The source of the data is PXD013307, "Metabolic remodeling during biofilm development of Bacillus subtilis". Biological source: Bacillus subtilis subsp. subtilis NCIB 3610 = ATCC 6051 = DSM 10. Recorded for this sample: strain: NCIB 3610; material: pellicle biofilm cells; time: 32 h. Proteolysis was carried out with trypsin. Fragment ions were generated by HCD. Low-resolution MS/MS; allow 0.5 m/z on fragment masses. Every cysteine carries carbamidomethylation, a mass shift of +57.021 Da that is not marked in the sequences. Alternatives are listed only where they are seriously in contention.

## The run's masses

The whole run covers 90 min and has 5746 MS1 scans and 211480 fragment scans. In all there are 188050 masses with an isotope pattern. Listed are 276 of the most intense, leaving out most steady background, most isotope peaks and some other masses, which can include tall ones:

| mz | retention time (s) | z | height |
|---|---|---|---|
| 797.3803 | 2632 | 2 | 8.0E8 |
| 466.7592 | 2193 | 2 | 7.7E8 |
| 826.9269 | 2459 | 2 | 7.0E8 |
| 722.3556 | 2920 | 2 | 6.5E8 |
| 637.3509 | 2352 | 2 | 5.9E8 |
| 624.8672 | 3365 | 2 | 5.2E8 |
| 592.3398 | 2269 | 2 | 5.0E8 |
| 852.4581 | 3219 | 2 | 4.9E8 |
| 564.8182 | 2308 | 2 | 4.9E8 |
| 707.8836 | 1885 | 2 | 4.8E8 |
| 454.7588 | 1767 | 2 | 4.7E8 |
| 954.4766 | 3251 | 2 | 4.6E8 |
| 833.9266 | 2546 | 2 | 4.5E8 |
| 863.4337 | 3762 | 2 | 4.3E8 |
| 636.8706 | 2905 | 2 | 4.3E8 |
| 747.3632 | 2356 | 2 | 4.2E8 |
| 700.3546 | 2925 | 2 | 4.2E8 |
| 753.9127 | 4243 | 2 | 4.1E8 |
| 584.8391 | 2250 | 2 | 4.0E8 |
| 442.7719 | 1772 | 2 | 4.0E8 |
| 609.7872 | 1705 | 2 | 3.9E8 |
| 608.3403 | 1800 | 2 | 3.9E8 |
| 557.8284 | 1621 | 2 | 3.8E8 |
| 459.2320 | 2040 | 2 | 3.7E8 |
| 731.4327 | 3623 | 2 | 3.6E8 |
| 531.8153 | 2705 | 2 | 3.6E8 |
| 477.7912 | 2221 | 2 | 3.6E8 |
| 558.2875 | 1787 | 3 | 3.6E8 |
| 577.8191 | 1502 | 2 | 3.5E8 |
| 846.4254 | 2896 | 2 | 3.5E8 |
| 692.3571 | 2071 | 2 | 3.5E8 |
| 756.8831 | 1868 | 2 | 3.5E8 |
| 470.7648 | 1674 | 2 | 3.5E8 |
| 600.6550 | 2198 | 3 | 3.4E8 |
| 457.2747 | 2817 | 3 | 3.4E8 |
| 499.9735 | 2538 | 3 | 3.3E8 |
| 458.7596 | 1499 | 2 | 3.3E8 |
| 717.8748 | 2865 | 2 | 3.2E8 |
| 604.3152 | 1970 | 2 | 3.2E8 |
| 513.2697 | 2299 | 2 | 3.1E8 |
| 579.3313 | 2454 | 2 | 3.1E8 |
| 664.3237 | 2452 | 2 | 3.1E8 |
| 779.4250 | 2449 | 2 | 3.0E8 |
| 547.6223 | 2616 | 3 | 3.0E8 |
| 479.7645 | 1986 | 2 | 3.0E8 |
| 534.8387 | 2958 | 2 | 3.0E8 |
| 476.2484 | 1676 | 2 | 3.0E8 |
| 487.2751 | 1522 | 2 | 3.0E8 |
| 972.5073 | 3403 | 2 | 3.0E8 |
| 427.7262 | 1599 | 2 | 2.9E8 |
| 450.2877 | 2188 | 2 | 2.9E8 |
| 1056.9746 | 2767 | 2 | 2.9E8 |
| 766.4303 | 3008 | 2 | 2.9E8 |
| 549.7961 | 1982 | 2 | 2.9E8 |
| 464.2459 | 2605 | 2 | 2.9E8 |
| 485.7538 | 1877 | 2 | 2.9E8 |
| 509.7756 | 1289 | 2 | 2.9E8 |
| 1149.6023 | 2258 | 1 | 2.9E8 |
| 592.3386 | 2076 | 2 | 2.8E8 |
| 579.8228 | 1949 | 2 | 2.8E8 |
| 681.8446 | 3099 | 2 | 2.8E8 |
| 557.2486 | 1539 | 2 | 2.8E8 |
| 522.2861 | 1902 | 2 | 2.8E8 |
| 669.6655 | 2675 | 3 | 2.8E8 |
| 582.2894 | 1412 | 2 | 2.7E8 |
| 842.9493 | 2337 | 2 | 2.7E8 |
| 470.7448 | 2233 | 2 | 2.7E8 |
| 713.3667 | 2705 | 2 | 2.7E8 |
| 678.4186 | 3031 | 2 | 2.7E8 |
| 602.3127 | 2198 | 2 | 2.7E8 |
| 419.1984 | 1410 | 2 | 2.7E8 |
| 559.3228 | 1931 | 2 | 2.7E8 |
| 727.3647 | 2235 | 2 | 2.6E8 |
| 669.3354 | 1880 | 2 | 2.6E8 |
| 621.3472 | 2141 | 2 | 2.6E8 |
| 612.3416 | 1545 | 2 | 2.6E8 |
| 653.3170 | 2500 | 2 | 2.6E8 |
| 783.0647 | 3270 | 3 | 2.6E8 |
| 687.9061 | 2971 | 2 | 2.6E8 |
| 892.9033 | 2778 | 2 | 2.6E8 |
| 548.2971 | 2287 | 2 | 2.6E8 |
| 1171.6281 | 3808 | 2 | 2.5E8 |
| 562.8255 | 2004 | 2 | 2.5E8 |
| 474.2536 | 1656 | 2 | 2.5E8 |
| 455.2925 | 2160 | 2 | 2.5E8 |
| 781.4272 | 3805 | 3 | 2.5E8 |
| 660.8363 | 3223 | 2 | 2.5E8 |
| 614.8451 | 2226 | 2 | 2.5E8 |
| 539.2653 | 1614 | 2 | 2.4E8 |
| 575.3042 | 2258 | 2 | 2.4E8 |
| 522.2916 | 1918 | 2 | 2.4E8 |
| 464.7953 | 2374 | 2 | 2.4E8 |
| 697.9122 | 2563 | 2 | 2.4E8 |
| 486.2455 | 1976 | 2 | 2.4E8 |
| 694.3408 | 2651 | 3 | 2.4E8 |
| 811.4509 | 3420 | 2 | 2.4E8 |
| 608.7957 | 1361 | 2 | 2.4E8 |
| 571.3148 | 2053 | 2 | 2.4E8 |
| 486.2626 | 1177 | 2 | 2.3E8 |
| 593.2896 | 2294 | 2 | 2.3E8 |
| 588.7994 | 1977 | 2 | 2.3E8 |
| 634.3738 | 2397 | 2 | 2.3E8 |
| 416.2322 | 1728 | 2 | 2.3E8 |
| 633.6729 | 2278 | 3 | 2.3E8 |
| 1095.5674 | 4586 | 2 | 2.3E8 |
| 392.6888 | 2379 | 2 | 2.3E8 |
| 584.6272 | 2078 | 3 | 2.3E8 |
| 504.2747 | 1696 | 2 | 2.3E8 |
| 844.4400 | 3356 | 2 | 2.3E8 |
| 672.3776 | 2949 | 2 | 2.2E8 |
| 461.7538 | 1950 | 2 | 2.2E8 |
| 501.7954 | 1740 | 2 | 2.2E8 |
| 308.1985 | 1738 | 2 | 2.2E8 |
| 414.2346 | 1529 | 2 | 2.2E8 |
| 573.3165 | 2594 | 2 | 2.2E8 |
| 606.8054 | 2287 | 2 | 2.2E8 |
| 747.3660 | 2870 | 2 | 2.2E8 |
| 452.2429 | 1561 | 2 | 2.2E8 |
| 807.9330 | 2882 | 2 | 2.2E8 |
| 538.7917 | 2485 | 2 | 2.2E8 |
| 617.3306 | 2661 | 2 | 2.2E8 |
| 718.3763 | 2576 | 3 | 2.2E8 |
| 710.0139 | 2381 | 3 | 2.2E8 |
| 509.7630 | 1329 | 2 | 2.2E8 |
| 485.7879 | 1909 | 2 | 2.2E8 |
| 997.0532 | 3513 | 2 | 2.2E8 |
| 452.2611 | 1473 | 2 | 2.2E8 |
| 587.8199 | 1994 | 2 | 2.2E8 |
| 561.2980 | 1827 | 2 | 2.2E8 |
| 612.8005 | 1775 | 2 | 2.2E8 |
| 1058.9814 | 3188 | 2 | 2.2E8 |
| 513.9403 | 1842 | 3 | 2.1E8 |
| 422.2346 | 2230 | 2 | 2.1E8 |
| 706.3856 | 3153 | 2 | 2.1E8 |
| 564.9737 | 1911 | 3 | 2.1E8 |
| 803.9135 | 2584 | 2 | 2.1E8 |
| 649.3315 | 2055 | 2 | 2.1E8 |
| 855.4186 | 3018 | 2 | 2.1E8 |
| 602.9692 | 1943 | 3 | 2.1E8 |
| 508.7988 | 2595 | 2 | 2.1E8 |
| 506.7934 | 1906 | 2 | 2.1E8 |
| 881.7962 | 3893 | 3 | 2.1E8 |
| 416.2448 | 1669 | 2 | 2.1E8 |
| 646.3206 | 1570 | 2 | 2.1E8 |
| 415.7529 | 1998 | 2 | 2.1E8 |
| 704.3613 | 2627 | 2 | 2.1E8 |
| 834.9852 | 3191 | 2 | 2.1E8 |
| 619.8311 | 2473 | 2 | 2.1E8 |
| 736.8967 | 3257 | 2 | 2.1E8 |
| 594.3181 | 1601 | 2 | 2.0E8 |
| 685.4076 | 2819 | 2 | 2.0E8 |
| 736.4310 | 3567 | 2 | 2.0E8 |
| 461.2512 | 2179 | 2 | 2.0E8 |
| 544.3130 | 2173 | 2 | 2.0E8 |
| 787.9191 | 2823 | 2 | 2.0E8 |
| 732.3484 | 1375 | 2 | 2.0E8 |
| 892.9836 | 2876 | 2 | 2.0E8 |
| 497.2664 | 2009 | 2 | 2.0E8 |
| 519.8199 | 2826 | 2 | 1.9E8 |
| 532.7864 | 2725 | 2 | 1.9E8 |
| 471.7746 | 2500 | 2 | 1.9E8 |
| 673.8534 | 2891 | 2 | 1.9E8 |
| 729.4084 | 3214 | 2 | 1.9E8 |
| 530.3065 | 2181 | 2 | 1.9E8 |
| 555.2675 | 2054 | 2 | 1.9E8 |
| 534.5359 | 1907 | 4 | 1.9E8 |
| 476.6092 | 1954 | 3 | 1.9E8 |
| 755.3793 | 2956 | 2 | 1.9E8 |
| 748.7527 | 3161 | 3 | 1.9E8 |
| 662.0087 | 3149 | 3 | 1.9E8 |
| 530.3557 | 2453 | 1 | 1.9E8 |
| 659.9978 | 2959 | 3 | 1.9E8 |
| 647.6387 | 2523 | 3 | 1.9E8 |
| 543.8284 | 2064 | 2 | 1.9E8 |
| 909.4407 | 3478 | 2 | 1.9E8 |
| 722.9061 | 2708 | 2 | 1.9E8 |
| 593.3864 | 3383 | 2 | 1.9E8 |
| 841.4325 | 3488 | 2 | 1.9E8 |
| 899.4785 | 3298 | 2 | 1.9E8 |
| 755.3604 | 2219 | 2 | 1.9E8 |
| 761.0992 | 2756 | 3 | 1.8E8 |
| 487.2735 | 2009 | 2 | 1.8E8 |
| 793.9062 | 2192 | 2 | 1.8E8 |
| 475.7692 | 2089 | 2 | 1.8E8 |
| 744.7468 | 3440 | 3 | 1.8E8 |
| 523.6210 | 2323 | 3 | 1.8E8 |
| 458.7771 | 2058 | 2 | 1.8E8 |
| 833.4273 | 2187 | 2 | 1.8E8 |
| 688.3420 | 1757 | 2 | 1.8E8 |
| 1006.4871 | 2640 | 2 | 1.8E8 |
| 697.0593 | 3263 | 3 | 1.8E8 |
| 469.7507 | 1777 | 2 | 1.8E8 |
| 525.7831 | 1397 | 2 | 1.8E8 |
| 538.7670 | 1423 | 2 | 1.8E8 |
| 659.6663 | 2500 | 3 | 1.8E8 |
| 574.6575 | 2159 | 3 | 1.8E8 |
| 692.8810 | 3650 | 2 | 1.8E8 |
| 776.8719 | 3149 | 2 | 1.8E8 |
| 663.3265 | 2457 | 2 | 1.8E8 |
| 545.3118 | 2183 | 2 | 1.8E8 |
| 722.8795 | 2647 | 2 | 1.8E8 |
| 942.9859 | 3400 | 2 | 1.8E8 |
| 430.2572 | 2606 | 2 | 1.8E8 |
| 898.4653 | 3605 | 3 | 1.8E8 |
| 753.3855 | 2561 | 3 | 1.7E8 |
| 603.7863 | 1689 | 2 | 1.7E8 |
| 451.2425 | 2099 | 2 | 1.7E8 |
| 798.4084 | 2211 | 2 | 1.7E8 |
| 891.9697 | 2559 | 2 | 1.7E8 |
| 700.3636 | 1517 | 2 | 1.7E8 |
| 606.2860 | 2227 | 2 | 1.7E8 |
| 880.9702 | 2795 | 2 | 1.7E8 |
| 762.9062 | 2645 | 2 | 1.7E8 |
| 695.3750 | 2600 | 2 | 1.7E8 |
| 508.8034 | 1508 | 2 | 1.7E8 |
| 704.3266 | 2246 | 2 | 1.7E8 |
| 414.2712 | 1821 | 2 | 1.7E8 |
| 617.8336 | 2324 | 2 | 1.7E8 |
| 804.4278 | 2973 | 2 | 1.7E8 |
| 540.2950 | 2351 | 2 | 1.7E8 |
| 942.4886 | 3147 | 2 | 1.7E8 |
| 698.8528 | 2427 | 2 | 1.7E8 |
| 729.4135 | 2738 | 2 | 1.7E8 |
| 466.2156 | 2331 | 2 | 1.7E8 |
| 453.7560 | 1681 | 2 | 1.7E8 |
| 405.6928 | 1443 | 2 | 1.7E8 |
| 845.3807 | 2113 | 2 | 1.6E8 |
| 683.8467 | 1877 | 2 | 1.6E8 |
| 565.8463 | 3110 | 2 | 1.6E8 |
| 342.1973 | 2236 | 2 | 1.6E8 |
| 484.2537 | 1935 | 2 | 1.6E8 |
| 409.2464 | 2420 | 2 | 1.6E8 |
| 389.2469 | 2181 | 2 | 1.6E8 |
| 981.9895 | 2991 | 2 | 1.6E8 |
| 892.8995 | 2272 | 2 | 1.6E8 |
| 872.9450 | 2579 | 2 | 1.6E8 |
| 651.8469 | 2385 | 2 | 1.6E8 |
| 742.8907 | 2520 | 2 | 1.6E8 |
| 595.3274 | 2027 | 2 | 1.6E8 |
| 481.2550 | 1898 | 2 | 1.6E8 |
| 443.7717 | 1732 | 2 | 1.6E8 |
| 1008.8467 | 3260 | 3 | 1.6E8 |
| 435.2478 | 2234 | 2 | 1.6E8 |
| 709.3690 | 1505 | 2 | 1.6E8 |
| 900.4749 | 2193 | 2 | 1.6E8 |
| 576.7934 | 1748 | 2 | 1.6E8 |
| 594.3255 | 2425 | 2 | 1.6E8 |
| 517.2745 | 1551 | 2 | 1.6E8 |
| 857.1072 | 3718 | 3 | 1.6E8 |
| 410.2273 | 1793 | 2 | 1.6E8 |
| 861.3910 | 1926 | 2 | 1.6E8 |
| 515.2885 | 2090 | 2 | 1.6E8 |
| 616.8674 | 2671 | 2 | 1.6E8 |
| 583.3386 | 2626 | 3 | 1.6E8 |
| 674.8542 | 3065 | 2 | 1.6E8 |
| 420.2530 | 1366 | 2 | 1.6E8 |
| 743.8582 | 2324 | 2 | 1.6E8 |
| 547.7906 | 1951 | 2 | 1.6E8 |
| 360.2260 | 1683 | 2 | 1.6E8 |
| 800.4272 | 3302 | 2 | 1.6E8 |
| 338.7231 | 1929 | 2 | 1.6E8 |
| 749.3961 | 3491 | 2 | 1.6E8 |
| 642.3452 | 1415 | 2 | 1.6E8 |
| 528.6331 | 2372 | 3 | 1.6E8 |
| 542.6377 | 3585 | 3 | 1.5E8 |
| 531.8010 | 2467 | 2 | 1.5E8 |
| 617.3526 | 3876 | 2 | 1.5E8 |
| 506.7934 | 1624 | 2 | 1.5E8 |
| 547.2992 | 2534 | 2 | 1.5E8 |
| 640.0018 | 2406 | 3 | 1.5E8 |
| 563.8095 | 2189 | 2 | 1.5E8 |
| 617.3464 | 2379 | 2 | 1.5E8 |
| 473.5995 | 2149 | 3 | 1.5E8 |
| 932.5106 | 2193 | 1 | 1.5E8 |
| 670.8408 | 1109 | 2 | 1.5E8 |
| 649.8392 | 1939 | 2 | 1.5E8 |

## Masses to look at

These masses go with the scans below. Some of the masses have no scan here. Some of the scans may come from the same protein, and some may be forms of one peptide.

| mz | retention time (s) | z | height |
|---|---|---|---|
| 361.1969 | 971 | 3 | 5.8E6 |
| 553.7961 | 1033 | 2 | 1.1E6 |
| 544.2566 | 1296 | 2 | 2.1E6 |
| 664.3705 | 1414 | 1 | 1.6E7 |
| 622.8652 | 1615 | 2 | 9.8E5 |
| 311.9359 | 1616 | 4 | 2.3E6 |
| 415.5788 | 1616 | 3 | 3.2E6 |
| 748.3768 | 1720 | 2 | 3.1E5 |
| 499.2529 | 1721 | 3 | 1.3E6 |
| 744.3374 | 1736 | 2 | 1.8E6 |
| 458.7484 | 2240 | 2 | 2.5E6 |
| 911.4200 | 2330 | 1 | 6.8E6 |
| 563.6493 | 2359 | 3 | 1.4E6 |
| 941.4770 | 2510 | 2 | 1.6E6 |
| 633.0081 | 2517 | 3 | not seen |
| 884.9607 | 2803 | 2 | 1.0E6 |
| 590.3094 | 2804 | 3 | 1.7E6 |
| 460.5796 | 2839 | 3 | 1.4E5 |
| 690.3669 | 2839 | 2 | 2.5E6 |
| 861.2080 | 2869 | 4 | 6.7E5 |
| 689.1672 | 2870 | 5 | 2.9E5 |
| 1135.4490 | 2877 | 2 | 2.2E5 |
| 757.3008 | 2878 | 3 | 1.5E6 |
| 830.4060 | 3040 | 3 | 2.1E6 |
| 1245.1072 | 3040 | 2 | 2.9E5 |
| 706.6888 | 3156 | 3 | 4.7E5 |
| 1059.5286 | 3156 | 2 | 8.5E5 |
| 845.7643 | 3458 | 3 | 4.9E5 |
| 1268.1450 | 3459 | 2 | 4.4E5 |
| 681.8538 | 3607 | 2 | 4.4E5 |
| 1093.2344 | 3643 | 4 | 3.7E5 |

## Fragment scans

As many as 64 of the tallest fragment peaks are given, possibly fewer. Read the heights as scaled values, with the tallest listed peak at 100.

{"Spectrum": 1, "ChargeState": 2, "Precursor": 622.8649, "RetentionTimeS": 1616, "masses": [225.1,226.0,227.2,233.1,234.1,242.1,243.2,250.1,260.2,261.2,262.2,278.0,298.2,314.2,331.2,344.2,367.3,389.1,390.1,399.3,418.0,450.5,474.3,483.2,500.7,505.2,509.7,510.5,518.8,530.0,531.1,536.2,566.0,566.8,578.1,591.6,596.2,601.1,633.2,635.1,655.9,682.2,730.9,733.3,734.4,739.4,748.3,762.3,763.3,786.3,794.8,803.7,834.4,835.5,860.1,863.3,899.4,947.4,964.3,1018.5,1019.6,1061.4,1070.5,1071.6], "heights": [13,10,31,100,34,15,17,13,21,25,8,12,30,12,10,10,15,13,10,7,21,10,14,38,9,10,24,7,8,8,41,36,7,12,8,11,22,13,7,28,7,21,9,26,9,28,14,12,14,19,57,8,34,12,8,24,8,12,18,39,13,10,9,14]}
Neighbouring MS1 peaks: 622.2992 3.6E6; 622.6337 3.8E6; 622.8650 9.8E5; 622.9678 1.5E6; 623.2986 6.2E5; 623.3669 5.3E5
Putative peptide: IIALTHIGHNR [99%]
Ions assigned: 227.2 b2 | 298.2 b3 | 367.3 y6^2 | 474.3 y8^2 | 483.2 y4 | 509.7 y9^2 | 536.2 b10^2 | 596.2 y5 | 733.3 y6 | 734.4 y6 iso1 | 762.3 b7 | 834.4 y7 | 835.5 y7 iso1 | 947.4 y8 | 1018.5 y9 | 1019.6 y9 iso1 | 1070.5 b10

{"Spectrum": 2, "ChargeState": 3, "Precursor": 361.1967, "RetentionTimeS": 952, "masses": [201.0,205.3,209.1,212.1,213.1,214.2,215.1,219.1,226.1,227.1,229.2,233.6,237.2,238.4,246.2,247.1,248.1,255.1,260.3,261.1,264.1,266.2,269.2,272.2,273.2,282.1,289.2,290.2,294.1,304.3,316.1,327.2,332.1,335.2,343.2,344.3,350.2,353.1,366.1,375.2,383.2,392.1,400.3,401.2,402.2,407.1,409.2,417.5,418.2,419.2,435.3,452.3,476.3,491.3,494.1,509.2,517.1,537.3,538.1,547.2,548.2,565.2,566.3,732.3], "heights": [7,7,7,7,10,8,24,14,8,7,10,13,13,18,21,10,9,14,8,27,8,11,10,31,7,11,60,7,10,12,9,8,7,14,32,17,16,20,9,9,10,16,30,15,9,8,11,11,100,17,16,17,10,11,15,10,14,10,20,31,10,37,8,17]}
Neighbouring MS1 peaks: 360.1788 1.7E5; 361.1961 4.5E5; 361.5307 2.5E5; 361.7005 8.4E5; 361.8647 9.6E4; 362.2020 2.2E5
Putative peptide: IVHGSAVENR [99%]
Ions assigned: 213.1 b2 | 289.2 y2 | 332.1 b3-H2O | 350.2 b3 | 407.1 b4 | 418.2 y3 | 419.2 y3 iso1 | 435.3 y8^2 | 565.2 b6 | 566.3 b6 iso1 | 732.3 y7

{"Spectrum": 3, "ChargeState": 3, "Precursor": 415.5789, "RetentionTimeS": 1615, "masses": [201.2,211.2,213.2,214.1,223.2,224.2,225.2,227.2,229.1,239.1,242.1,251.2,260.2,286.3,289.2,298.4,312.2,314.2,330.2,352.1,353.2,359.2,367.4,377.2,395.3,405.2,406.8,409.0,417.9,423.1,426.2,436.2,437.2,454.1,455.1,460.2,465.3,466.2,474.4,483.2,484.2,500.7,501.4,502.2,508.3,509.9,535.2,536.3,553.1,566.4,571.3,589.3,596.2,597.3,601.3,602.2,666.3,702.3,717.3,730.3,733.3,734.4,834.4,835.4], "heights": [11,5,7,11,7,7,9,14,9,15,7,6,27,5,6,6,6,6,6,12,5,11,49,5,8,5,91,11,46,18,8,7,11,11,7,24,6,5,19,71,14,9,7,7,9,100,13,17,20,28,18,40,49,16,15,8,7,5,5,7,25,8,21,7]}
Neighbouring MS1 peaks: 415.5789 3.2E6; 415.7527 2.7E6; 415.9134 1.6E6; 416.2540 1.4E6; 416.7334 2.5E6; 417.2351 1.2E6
The same neutral mass as scan 1, at another charge and at about the same time. Shared peaks include that scan's b10^2, y4, y5, y6, y6^2, y7, y8^2 and y9^2.
Putative peptide: IIALTHIGHNR [99%]
Ions assigned: 227.2 b2 | 242.1 y4^2 | 289.2 y2 | 367.4 y6^2 | 417.9 y7^2 | 426.2 y3 | 474.4 y8^2 | 483.2 y4 | 484.2 y4 iso1 | 500.7 y9-H2O^2 | 509.9 y9^2 | 536.3 b10^2 | 566.4 y10^2 | 596.2 y5 | 597.3 y5 iso1 | 733.3 y6 | 734.4 y6 iso1 | 834.4 y7 | 835.4 y7 iso1

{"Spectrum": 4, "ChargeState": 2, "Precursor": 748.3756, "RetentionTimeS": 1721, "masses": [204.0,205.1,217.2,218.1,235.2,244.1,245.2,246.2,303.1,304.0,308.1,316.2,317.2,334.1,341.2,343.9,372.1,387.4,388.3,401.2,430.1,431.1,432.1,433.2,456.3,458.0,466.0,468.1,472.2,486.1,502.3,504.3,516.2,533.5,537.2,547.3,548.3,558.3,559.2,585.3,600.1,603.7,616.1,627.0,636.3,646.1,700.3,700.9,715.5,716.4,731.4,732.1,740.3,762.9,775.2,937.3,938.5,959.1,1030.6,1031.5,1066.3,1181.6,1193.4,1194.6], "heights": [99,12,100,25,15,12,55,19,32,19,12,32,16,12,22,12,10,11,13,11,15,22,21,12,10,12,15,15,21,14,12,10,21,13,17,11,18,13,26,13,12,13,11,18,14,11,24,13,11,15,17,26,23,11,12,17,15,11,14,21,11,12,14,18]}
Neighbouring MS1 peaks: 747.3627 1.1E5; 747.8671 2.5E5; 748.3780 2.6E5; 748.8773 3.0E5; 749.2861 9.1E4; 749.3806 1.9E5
Putative peptide: PFADKADDVAYVGK [99%]
Ions assigned: 204.0 y2 | 217.2 a2 | 245.2 b2 | 303.1 y3 | 316.2 b3 | 431.1 b4 | 466.0 y4 | 537.2 y5 | 559.2 b5 | 636.3 y6 | 937.3 y9 | 1193.4 b11

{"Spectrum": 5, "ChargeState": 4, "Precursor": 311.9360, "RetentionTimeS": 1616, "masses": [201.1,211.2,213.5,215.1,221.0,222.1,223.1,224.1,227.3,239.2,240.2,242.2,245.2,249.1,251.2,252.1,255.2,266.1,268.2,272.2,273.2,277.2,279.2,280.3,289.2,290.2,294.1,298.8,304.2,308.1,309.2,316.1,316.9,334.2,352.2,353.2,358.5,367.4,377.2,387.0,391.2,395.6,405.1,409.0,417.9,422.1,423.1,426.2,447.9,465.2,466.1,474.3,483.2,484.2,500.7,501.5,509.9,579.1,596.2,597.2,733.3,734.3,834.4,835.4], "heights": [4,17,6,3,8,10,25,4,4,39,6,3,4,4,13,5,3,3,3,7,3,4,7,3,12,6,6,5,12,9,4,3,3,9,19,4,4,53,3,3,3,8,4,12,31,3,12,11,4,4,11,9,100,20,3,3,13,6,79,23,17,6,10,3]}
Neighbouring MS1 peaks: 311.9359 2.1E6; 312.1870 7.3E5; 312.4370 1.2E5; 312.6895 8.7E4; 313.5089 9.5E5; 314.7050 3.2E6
The same neutral mass as scan 3, at another charge and at about the same time. Recurring here: scan 3's y4, y5, y6, y6^2, y7, y7^2, y8^2 and y9^2.
Putative peptide: IIALTHIGHNR [99%]
Ions assigned: 227.3 b2 | 289.2 y2 | 298.8 y5^2 | 367.4 y6^2 | 417.9 y7^2 | 426.2 y3 | 474.3 y8^2 | 483.2 y4 | 484.2 y4 iso1 | 509.9 y9^2 | 596.2 y5 | 597.2 y5 iso1 | 733.3 y6 | 734.3 y6 iso1 | 834.4 y7 | 835.4 y7 iso1

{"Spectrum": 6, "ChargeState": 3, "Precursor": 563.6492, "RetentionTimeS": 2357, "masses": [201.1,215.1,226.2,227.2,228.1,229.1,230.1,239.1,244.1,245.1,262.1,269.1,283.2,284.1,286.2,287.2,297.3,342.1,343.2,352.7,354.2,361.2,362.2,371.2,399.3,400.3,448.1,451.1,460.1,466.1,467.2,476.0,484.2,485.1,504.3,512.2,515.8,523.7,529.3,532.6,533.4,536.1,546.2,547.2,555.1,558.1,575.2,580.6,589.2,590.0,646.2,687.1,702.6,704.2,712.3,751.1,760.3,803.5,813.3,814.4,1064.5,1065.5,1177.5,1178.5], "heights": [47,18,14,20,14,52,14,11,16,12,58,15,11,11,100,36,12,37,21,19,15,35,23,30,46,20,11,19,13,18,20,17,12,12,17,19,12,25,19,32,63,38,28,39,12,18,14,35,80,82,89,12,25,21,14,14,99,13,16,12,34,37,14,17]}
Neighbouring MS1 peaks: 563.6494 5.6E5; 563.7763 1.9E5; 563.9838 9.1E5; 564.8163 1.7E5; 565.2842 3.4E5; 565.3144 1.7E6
Putative peptide: GIDLIIGGHTHTLVDK [99%]
Ions assigned: 244.1 y2-H2O | 262.1 y2 | 286.2 b3 | 361.2 y3 | 371.2 a4 | 399.3 b4 | 476.0 y8^2 | 504.3 y9^2 | 512.2 b5 | 532.6 y10^2 | 575.2 y5 | 589.2 y11^2 | 646.2 y12^2 | 702.6 y13^2 | 712.3 y6 | 760.3 y14^2 | 813.3 y7 | 1064.5 y10 | 1177.5 y11

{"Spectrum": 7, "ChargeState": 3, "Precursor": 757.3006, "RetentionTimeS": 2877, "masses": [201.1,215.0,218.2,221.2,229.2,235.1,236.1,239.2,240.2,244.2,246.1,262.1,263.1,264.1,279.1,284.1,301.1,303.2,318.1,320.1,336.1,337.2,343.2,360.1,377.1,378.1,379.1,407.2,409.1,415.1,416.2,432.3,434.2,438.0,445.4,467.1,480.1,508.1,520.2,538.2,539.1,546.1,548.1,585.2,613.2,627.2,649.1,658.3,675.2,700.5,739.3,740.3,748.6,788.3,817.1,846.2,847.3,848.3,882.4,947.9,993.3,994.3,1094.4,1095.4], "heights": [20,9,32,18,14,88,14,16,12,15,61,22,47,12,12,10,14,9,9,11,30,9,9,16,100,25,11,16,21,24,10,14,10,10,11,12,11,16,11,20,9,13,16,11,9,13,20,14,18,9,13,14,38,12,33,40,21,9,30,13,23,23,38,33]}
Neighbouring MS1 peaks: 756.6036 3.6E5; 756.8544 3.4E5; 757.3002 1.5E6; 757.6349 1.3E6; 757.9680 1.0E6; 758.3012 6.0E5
Putative peptide: MMNMMGYDAMTFGNHEFDK [99%]
Ions assigned: 235.1 a2 | 262.1 y2 | 263.1 b2 | 377.1 b3 | 378.1 b3 iso1 | 409.1 y3 | 480.1 a4 | 508.1 b4 | 520.2 y4-H2O | 538.2 y4 | 539.1 y4 iso1 | 613.2 y10^2 | 649.1 y11^2 | 675.2 y5 | 788.3 y13^2 | 846.2 y7 | 847.3 y7 iso1 | 993.3 y8 | 1094.4 y9 | 1095.4 y9 iso1

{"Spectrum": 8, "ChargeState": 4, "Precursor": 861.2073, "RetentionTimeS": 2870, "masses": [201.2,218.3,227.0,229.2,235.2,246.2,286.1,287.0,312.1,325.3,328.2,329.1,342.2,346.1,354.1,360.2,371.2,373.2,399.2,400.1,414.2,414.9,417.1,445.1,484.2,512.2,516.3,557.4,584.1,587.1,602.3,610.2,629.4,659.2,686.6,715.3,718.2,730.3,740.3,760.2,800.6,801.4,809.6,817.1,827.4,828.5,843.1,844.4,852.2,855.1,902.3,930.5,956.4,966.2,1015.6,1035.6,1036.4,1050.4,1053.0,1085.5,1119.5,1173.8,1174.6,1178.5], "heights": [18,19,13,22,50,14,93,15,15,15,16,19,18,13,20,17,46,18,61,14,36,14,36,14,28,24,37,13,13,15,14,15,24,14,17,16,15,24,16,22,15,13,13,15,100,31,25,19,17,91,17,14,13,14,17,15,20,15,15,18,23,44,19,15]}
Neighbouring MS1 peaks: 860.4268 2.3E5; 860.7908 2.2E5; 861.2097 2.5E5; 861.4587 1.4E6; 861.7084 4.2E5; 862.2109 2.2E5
Against scan 6, the neutral mass is about 1752.87 Da heavier. The peaks in common include scan 6's b3, b4 and b5.
Putative peptide: GIDLIIGGHTHTLVDKMEVVNNEEPTIVAQAK [90%]
Ions assigned: 218.3 y2 | 286.1 b3 | 328.2 y3-H2O | 329.1 y3-NH3 | 346.1 y3 | 371.2 a4 | 399.2 b4 | 400.1 b4 iso1 | 414.2 y8^2 | 417.1 y4 | 512.2 b5 | 516.3 y5 | 629.4 y6 | 730.3 y7 | 827.4 y8 | 828.5 y8 iso1 | 956.4 y9 | 966.2 b18^2 | 1015.6 b19^2 | 1085.5 y10

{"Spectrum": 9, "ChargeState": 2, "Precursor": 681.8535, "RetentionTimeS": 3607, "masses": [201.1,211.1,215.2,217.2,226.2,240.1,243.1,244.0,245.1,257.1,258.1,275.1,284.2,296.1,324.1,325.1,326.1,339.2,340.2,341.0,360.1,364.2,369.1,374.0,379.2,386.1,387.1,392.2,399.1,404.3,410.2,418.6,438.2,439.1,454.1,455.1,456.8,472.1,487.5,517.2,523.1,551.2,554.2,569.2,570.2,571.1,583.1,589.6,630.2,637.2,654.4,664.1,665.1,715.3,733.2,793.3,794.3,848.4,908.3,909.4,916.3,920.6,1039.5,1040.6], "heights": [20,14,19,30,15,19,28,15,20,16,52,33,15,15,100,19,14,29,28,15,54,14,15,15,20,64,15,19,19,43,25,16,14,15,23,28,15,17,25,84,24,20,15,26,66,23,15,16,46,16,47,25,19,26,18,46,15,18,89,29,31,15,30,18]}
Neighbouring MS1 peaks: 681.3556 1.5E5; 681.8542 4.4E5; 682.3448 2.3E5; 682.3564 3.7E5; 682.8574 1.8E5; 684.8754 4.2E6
Putative peptide: [-17.0265]-QVLMDYIIEQK [99%]
Ions assigned: 211.1 b2 | 257.1 y2-H2O | 258.1 y2-NH3 | 275.1 y2 | 296.1 a3 | 324.1 b3 | 386.1 y3-H2O | 404.3 y3 | 438.2 b4-NH3 | 455.1 b4 | 517.2 y4 | 570.2 b5 | 571.1 b5 iso1 | 630.2 y5 | 715.3 b6-H2O | 733.2 b6 | 793.3 y6 | 794.3 y6 iso1 | 908.3 y7 | 909.4 y7 iso1 | 1039.5 y8 | 1040.6 y8 iso1

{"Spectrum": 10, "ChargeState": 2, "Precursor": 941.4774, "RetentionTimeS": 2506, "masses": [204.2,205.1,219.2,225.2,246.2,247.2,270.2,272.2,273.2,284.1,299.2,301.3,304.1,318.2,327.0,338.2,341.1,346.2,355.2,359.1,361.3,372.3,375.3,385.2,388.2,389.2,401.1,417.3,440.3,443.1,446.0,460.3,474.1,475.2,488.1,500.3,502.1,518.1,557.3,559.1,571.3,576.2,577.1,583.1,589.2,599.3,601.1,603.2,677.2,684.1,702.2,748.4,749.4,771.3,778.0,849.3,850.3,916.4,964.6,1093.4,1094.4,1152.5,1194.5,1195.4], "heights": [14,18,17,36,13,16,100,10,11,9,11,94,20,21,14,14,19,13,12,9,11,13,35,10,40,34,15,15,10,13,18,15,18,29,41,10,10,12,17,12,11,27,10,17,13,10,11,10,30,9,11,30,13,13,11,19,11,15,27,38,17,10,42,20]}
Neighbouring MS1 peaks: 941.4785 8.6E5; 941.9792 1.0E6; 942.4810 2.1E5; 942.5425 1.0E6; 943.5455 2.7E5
Putative peptide: VAVFGLTTEDTATTSSPGK [99%]
Ions assigned: 204.2 y2 | 270.2 b3 | 284.1 y3-NH3 | 301.3 y3 | 388.2 y4 | 417.3 b4 | 474.1 b5 | 475.2 y5 | 576.2 y6 | 577.1 y6 iso1 | 677.2 y7 | 748.4 y8 | 749.4 y8 iso1 | 771.3 b8-H2O | 849.3 y9 | 850.3 y9 iso1 | 964.6 y10 | 1093.4 y11 | 1094.4 y11 iso1 | 1194.5 y12 | 1195.4 y12 iso1

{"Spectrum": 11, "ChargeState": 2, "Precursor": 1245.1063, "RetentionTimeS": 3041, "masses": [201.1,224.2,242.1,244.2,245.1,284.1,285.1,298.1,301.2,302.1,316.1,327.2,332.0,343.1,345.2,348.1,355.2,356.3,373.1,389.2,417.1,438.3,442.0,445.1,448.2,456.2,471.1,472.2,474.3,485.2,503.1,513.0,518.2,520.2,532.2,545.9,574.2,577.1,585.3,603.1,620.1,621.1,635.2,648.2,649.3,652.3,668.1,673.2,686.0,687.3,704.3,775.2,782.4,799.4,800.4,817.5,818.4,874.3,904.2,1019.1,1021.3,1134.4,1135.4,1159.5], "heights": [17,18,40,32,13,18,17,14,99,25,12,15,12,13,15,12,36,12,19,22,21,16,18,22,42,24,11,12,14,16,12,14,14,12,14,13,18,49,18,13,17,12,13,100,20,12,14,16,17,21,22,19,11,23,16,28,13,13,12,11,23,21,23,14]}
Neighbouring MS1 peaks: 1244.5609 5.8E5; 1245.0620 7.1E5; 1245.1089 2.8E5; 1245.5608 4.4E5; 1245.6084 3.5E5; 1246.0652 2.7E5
Putative peptide: YHFEAPEFPIVSANVDVSNEPK [99%]
Ions assigned: 244.2 y2 | 301.2 b2 | 355.2 y3-H2O | 356.3 y3-H2O iso1 | 373.1 y3 | 448.2 b3 | 574.2 y5 | 577.1 b4 | 620.1 a5 | 648.2 b5 | 649.3 b5 iso1 | 673.2 y6 | 874.3 b7 | 1021.3 b8 | 1159.5 y11

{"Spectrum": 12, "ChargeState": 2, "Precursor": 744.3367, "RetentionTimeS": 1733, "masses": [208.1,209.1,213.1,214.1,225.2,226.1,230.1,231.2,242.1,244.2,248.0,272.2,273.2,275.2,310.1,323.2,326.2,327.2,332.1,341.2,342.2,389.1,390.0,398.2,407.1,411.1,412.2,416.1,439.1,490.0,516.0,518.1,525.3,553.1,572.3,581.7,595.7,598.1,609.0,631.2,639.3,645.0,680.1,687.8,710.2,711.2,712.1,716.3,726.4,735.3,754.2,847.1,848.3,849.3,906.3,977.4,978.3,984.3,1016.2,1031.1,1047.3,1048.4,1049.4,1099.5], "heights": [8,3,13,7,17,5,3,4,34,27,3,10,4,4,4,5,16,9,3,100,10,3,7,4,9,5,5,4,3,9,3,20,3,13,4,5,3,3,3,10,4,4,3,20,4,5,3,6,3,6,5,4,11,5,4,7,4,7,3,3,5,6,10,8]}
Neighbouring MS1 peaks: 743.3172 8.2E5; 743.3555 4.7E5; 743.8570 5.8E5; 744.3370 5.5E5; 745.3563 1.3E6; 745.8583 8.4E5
Putative peptide: LQFDDDSNPDPPK [99%]
Ions assigned: 225.2 b2-NH3 | 242.1 b2 | 244.2 y2 | 323.2 y3-H2O | 341.2 y3 | 389.1 b3 | 439.1 y4-NH3 | 553.1 y5 | 687.8 y12^2 | 716.3 b6-H2O | 984.3 y9 | 1099.5 y10

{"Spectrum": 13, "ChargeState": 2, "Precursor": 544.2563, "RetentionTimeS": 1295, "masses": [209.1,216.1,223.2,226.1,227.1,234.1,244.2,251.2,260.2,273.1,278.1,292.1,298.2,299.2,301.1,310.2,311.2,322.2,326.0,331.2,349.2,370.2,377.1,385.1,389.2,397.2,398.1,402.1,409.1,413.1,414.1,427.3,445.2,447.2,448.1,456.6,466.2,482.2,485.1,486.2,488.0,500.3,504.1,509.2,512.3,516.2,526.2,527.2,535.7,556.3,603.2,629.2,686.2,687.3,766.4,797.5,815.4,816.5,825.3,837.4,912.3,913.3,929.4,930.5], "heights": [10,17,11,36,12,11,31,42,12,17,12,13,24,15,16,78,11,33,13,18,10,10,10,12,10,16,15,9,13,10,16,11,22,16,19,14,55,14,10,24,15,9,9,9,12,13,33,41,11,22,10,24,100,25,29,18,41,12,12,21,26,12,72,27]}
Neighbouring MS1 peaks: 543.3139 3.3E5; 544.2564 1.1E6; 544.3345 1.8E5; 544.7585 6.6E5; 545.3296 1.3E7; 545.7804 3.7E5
Putative peptide: SANEGYGVYK [99%]
Ions assigned: 273.1 b3 | 292.1 y2-H2O | 310.2 y2 | 385.1 b4-NH3 | 402.1 b4 | 409.1 y3 | 448.1 y4-H2O | 466.2 y4 | 629.2 y5 | 686.2 y6 | 687.3 y6 iso1 | 815.4 y7 | 816.5 y7 iso1 | 929.4 y8 | 930.5 y8 iso1

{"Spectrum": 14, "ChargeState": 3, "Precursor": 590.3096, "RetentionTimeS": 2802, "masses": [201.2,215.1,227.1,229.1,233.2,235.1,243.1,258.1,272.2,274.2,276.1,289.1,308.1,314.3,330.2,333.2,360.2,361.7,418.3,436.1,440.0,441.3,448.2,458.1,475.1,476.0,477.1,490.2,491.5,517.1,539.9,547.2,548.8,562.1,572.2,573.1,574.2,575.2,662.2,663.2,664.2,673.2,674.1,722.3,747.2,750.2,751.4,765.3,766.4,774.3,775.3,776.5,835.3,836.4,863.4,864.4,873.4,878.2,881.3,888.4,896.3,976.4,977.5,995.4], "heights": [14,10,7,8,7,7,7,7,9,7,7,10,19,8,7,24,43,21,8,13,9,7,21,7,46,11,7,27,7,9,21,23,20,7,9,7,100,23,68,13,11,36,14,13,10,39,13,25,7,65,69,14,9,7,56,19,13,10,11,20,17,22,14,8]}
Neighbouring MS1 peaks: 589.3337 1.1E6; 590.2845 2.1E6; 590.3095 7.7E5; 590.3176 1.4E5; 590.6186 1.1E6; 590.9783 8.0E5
Putative peptide: EAGIHPYILLDVDGEK [99%]
Ions assigned: 201.2 b2 | 274.2 y5^2 | 276.1 y2 | 333.2 y3 | 441.3 b8^2 | 448.2 y4 | 490.2 b5-H2O | 547.2 y5 | 662.2 y6 | 663.2 y6 iso1 | 750.2 b7-H2O | 751.4 b7-H2O iso1 | 775.3 y7 | 776.5 y7 iso1 | 863.4 b8-H2O | 864.4 b8-H2O iso1 | 881.3 b8 | 888.4 y8

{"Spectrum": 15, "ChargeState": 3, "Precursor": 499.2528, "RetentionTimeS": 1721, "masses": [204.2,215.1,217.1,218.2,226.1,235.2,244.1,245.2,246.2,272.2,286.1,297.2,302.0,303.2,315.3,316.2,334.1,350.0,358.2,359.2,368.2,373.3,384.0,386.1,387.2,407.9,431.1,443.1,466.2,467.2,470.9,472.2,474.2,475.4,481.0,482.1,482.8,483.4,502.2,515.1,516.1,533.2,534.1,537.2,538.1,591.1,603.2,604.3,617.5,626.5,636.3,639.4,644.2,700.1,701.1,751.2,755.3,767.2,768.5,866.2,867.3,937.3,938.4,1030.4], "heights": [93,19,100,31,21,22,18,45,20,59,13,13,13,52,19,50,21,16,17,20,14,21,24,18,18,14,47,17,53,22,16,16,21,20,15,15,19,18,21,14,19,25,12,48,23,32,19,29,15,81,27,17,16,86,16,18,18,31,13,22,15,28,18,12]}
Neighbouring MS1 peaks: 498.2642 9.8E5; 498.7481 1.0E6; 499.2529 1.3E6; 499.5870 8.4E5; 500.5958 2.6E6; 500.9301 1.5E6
Same neutral mass as scan 4, at another charge and at about the same time. Recurring here: scan 4's b2, b3, y2, y3, y4, y5, y6 and y9.
Putative peptide: PFADKADDVAYVGK [99%]
Ions assigned: 204.2 y2 | 217.1 a2 | 245.2 b2 | 286.1 y3-NH3 | 303.2 y3 | 316.2 b3 | 373.3 b7^2 | 431.1 b4 or b8^2 | 466.2 y4 | 467.2 y4 iso1 | 533.2 y10^2 | 537.2 y5 | 538.1 y5 iso1 | 591.1 y11^2 | 626.5 y12^2 | 636.3 y6 | 700.1 y13^2 | 751.2 y7 | 866.2 y8 | 867.3 y8 iso1 | 937.3 y9 | 938.4 y9 iso1 | 1030.4 b10

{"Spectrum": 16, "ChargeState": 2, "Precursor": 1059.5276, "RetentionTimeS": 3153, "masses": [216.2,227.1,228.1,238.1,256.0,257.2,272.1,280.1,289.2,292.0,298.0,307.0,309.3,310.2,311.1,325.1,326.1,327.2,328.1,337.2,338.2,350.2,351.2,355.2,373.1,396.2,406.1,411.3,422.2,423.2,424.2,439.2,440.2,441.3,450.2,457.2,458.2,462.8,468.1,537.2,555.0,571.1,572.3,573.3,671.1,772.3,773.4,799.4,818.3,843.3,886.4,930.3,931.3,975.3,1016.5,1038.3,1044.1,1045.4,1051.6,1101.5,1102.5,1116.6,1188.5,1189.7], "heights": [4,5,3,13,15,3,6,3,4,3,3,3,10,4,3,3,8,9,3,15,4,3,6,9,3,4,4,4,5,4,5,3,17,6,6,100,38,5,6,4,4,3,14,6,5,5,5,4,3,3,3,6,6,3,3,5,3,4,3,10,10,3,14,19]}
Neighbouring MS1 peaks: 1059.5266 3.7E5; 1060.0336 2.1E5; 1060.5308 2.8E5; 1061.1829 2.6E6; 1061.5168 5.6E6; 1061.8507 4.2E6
Putative peptide: GPTVLSDFLSGNSATVDPANR [99%]
Ions assigned: 238.1 b3-H2O | 256.0 b3 | 272.1 y2-NH3 | 289.2 y2 | 327.2 a4 | 337.2 b4-H2O | 355.2 b4 | 439.2 y4-H2O | 440.2 a5 or y4-NH3 | 450.2 b5-H2O | 457.2 y4 | 458.2 y4 iso1 | 468.1 b5 | 537.2 b6-H2O | 572.3 y5 | 573.3 y5 iso1 | 772.3 y7 | 799.4 b8-H2O | 843.3 y8 | 1101.5 y11 | 1188.5 y12 or b12

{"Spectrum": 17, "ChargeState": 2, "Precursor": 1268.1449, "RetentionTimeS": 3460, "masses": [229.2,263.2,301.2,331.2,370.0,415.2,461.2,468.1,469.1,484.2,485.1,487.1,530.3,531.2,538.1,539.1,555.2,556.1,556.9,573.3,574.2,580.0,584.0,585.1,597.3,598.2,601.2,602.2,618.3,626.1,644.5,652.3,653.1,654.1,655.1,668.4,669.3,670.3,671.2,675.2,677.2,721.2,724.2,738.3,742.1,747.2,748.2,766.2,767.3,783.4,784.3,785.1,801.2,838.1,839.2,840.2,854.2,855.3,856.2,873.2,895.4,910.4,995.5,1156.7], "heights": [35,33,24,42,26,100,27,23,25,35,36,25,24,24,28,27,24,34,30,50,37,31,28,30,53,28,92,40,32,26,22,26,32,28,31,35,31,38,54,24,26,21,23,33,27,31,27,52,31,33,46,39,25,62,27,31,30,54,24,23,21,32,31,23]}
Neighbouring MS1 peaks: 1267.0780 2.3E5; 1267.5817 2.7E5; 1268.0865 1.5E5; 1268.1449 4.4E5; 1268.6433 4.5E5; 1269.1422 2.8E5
Putative peptide: ADNNWSIAPVSGTNLTFESSLLAK [90%]
Ions assigned: 301.2 b3 | 331.2 y3 | 415.2 b4 | 584.0 b5-NH3 | 601.2 b5 | 602.2 b5 iso1 | 618.3 y6 | 670.3 b6-H2O | 671.2 b6-NH3 | 747.2 y7 | 783.4 b7-H2O | 784.3 b7-NH3 or y15^2 | 801.2 b7 | 855.3 b8-NH3 | 856.2 b8-NH3 iso1 | 995.5 y9

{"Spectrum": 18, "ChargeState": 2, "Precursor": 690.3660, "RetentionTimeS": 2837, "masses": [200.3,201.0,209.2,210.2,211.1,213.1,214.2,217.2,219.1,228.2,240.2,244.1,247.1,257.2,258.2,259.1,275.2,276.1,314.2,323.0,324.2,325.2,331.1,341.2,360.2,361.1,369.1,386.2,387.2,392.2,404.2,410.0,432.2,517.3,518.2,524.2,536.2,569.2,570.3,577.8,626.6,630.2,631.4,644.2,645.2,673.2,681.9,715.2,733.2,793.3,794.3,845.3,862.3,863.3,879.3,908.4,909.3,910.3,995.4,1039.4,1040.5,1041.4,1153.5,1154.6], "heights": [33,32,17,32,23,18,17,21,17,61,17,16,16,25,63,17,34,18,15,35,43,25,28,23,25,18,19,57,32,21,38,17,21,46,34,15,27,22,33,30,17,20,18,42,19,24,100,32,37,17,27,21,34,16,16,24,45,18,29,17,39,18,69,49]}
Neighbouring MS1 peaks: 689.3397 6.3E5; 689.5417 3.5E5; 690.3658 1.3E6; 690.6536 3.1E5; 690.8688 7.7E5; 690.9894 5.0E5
Relative to scan 9, this peptide measures about 17.02 Da heavier. The peaks in common include scan 9's y2, y3, y4, y5, y6, y7 and y8. Moved by the same mass: scan 9's b2 to 228.2, b3 to 341.2.
Putative peptide: QVLMDYIIEQK [99%]
Ions assigned: 200.3 a2 | 210.2 b2-H2O | 228.2 b2 | 257.2 y2-H2O | 275.2 y2 | 324.2 b3-NH3 | 341.2 b3 | 404.2 y3 | 517.3 y4 | 569.2 b5-H2O | 626.6 y10^2 | 630.2 y5 | 793.3 y6 | 845.3 b7-H2O | 908.4 y7 | 1039.4 y8

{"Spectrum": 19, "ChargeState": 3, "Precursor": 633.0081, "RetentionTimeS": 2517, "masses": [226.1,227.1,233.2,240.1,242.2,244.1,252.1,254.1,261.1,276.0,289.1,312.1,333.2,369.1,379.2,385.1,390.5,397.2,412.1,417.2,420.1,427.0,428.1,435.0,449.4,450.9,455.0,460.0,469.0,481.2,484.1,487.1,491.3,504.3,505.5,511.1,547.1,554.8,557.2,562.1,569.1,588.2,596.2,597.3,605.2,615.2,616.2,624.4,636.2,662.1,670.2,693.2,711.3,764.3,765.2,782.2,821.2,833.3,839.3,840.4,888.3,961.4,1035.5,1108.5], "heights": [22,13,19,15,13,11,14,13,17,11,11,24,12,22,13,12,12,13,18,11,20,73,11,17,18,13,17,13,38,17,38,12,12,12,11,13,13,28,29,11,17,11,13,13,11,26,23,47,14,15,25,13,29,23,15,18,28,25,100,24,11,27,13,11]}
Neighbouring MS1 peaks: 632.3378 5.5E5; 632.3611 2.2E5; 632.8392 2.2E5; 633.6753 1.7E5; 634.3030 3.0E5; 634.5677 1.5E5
Compared with scan 14, the neutral mass is about 128.10 Da heavier. The peaks in common include scan 14's y2, y3 and y8.
Putative peptide: KEAGIHPYILLDVDGEK [55%]; or another sequence or form [45%]
Ions assigned: 240.1 b2-H2O | 276.0 y2 | 312.1 b3-NH3 | 333.2 y3 | 484.1 b13^3 | 562.1 b10^2 | 636.2 b6 | 888.3 y8

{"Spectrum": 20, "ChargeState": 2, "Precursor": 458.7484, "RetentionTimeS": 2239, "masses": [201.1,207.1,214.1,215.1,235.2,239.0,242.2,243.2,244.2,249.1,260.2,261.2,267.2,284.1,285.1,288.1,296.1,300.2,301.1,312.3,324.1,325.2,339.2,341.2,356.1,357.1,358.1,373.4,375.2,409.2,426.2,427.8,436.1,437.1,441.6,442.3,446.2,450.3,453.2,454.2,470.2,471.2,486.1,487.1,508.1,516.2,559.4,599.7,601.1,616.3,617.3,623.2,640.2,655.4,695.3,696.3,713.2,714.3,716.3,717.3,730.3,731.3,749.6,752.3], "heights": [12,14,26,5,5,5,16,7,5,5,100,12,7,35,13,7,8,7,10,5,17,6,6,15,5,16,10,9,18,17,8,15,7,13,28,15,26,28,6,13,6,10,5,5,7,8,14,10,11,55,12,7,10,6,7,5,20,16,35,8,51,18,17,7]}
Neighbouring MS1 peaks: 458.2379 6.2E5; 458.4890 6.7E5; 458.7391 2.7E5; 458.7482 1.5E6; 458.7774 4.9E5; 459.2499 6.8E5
Putative peptide: WNGLADLK [99%]
Ions assigned: 242.2 y2-H2O | 260.2 y2 | 284.1 b2-NH3 | 301.1 b2 | 341.2 b3-NH3 | 375.2 y3 | 446.2 y4 | 453.2 b4-H2O | 454.2 b4-NH3 | 471.2 b4 | 559.4 y5 | 616.3 y6 | 617.3 y6 iso1 | 640.2 b6-NH3 | 730.3 y7 | 731.3 y7 iso1 | 752.3 b7-H2O

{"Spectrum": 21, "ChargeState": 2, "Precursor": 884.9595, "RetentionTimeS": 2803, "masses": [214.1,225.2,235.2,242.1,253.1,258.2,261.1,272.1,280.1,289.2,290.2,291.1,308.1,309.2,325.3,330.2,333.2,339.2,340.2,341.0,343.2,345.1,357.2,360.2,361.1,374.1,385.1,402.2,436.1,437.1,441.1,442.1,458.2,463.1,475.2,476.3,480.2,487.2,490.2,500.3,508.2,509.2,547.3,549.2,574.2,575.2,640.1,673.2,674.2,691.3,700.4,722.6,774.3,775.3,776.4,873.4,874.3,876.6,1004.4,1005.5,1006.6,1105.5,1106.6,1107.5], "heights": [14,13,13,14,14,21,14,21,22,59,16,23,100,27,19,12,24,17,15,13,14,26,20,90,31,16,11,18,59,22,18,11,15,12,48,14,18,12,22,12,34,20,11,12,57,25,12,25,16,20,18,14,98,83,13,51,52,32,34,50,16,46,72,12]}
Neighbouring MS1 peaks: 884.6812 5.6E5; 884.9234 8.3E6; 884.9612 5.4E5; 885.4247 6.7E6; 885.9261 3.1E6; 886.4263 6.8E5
Putative peptide: EAGIHPYILLDVDGEK [95%]
Ions assigned: 258.2 b3 or y2-H2O | 333.2 y3 | 343.2 a4 | 480.2 a5 | 490.2 b5-H2O | 508.2 b5 | 547.3 y5

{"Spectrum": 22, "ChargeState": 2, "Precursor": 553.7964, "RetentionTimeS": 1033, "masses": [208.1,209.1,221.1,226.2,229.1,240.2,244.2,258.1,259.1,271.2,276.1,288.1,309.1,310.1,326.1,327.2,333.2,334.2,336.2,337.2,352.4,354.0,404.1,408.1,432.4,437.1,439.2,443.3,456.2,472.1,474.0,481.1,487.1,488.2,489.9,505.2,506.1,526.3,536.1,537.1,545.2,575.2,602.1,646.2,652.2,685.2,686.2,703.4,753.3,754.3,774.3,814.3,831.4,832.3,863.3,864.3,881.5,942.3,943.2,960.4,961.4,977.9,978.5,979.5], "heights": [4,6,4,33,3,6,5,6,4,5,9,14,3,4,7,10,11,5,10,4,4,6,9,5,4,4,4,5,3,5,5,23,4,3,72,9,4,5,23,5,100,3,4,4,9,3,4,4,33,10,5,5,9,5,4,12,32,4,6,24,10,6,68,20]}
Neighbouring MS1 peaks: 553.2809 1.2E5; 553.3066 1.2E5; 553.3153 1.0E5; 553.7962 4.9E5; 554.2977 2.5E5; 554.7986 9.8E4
Putative peptide: KPQTFTAGEK [99%]
Ions assigned: 208.1 b2-H2O | 209.1 b2-NH3 | 226.2 b2 | 258.1 y2-H2O | 276.1 y2 | 326.1 a3 | 333.2 y3 | 336.2 b3-H2O | 404.1 y4 | 437.1 b4-H2O | 487.1 y5-H2O | 489.9 y9^2 | 505.2 y5 | 506.1 y5 iso1 | 545.2 p-H2O^2 | 652.2 y6 | 703.4 b6 | 753.3 y7 | 754.3 y7 iso1 | 814.3 b8-NH3 | 831.4 b8 | 832.3 b8 iso1 | 864.3 y8-NH3 | 881.5 y8 | 942.3 b9-H2O | 960.4 b9 | 961.4 b9 iso1 | 978.5 y9 | 979.5 y9 iso1

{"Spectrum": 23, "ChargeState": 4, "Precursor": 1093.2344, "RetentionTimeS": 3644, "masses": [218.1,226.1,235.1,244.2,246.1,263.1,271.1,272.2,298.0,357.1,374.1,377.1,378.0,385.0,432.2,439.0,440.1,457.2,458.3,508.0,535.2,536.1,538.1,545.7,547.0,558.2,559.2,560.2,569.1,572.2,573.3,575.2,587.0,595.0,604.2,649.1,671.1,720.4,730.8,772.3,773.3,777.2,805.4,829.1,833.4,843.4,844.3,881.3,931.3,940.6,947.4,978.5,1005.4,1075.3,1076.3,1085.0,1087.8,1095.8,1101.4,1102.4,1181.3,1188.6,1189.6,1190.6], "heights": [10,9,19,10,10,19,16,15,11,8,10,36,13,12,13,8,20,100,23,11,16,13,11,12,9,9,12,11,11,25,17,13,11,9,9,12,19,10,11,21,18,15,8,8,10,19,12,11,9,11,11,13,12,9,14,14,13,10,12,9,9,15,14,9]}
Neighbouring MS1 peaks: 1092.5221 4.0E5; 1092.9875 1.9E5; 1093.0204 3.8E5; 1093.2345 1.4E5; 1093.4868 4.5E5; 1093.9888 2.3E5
Putative peptide: MMNMMGYDAMTFGNHEFDKGPTVLSDFLSGNSATVDPANR at M+1 [55%]; or MMNMMGYDAMTFGNHEFDKGPTVLSDFLSGN[+0.9840]SATVDPANR [15%]; or MMNMMGYDAMTFGN[+0.9840]HEFDKGPTVLSDFLSGNSATVDPANR [15%]; or MMN[+0.9840]MMGYDAMTFGNHEFDKGPTVLSDFLSGNSATVDPANR [5%]
Either deamidation, or the instrument picked a heavier isotope.
Ions assigned under the best match: 235.1 a2 | 263.1 b2 | 271.1 y2-H2O | 377.1 b3 | 378.0 b3 iso1 | 440.1 y4-NH3 | 457.2 y4 | 458.3 y4 iso1 | 572.2 y5 | 772.3 y7 | 843.4 y8 | 844.3 y8 iso1 | 931.3 b16^2 | 1101.4 y11 | 1102.4 y11 iso1 | 1181.3 y23^2 | 1188.6 y12 | 1189.6 y12 iso1

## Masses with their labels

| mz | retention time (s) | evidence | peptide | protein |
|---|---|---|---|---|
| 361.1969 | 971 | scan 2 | IVHGSAVENR | yfkN |
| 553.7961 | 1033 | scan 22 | KPQTFTAGEK | yfkN |
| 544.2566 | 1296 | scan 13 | SANEGYGVYK | yfkN |
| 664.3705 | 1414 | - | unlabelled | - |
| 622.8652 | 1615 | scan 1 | IIALTHIGHNR | yfkN |
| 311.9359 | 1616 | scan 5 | IIALTHIGHNR | yfkN |
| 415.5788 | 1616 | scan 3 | IIALTHIGHNR | yfkN |
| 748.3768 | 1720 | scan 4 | PFADKADDVAYVGK | yfkN |
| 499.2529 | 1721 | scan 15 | PFADKADDVAYVGK | yfkN |
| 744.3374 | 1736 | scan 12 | LQFDDDSNPDPPK | yfkN |
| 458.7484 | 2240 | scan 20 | WNGLADLK | yfkN |
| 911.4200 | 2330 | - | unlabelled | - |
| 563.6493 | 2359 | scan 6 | GIDLIIGGHTHTLVDK | yfkN |
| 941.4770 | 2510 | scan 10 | VAVFGLTTEDTATTSSPGK | yfkN |
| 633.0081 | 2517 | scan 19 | KEAGIHPYILLDVDGEK (uncertain) | yfkN, if the peptide is right |
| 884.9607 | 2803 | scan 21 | EAGIHPYILLDVDGEK | yfkN |
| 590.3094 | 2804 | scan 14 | EAGIHPYILLDVDGEK | yfkN |
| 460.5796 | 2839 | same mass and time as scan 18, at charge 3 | QVLMDYIIEQK | yfkN |
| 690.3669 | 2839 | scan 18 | QVLMDYIIEQK | yfkN |
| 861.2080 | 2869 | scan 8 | GIDLIIGGHTHTLVDKMEVVNNEEPTIVAQAK | yfkN |
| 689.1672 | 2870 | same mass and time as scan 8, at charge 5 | GIDLIIGGHTHTLVDKMEVVNNEEPTIVAQAK | yfkN |
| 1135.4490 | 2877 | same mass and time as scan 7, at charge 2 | MMNMMGYDAMTFGNHEFDK | yfkN |
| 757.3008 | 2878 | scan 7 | MMNMMGYDAMTFGNHEFDK | yfkN |
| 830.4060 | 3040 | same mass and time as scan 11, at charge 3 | YHFEAPEFPIVSANVDVSNEPK | yfkN |
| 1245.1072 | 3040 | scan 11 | YHFEAPEFPIVSANVDVSNEPK | yfkN |
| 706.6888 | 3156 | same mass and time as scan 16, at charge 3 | GPTVLSDFLSGNSATVDPANR | yfkN |
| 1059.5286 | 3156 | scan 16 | GPTVLSDFLSGNSATVDPANR | yfkN |
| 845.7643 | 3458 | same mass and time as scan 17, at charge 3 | ADNNWSIAPVSGTNLTFESSLLAK | yfkN |
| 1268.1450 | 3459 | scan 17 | ADNNWSIAPVSGTNLTFESSLLAK | yfkN |
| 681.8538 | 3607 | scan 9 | [-17.0265]-QVLMDYIIEQK | yfkN |
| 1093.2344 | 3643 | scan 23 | MMNMMGYDAMTFGNHEFDKGPTVLSDFLSGNSATVDPANR at M+1 (uncertain) | yfkN |

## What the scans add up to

- Scans 1, 2, 3, 4, 5, 6, 7, 8, 9, 10, 11, 12, 13, 14, 15, 16, 17, 18, 20, 21, 22 and 23: 17 peptides of Trifunctional nucleotide phosphoesterase protein YfkN (yfkN, O34313). These scans cover residues 577-597, 603-663, 719-788, 795-804, 806-840, 867-877 and 887-918 of its 1462 residues. Scan 19 may belong here too.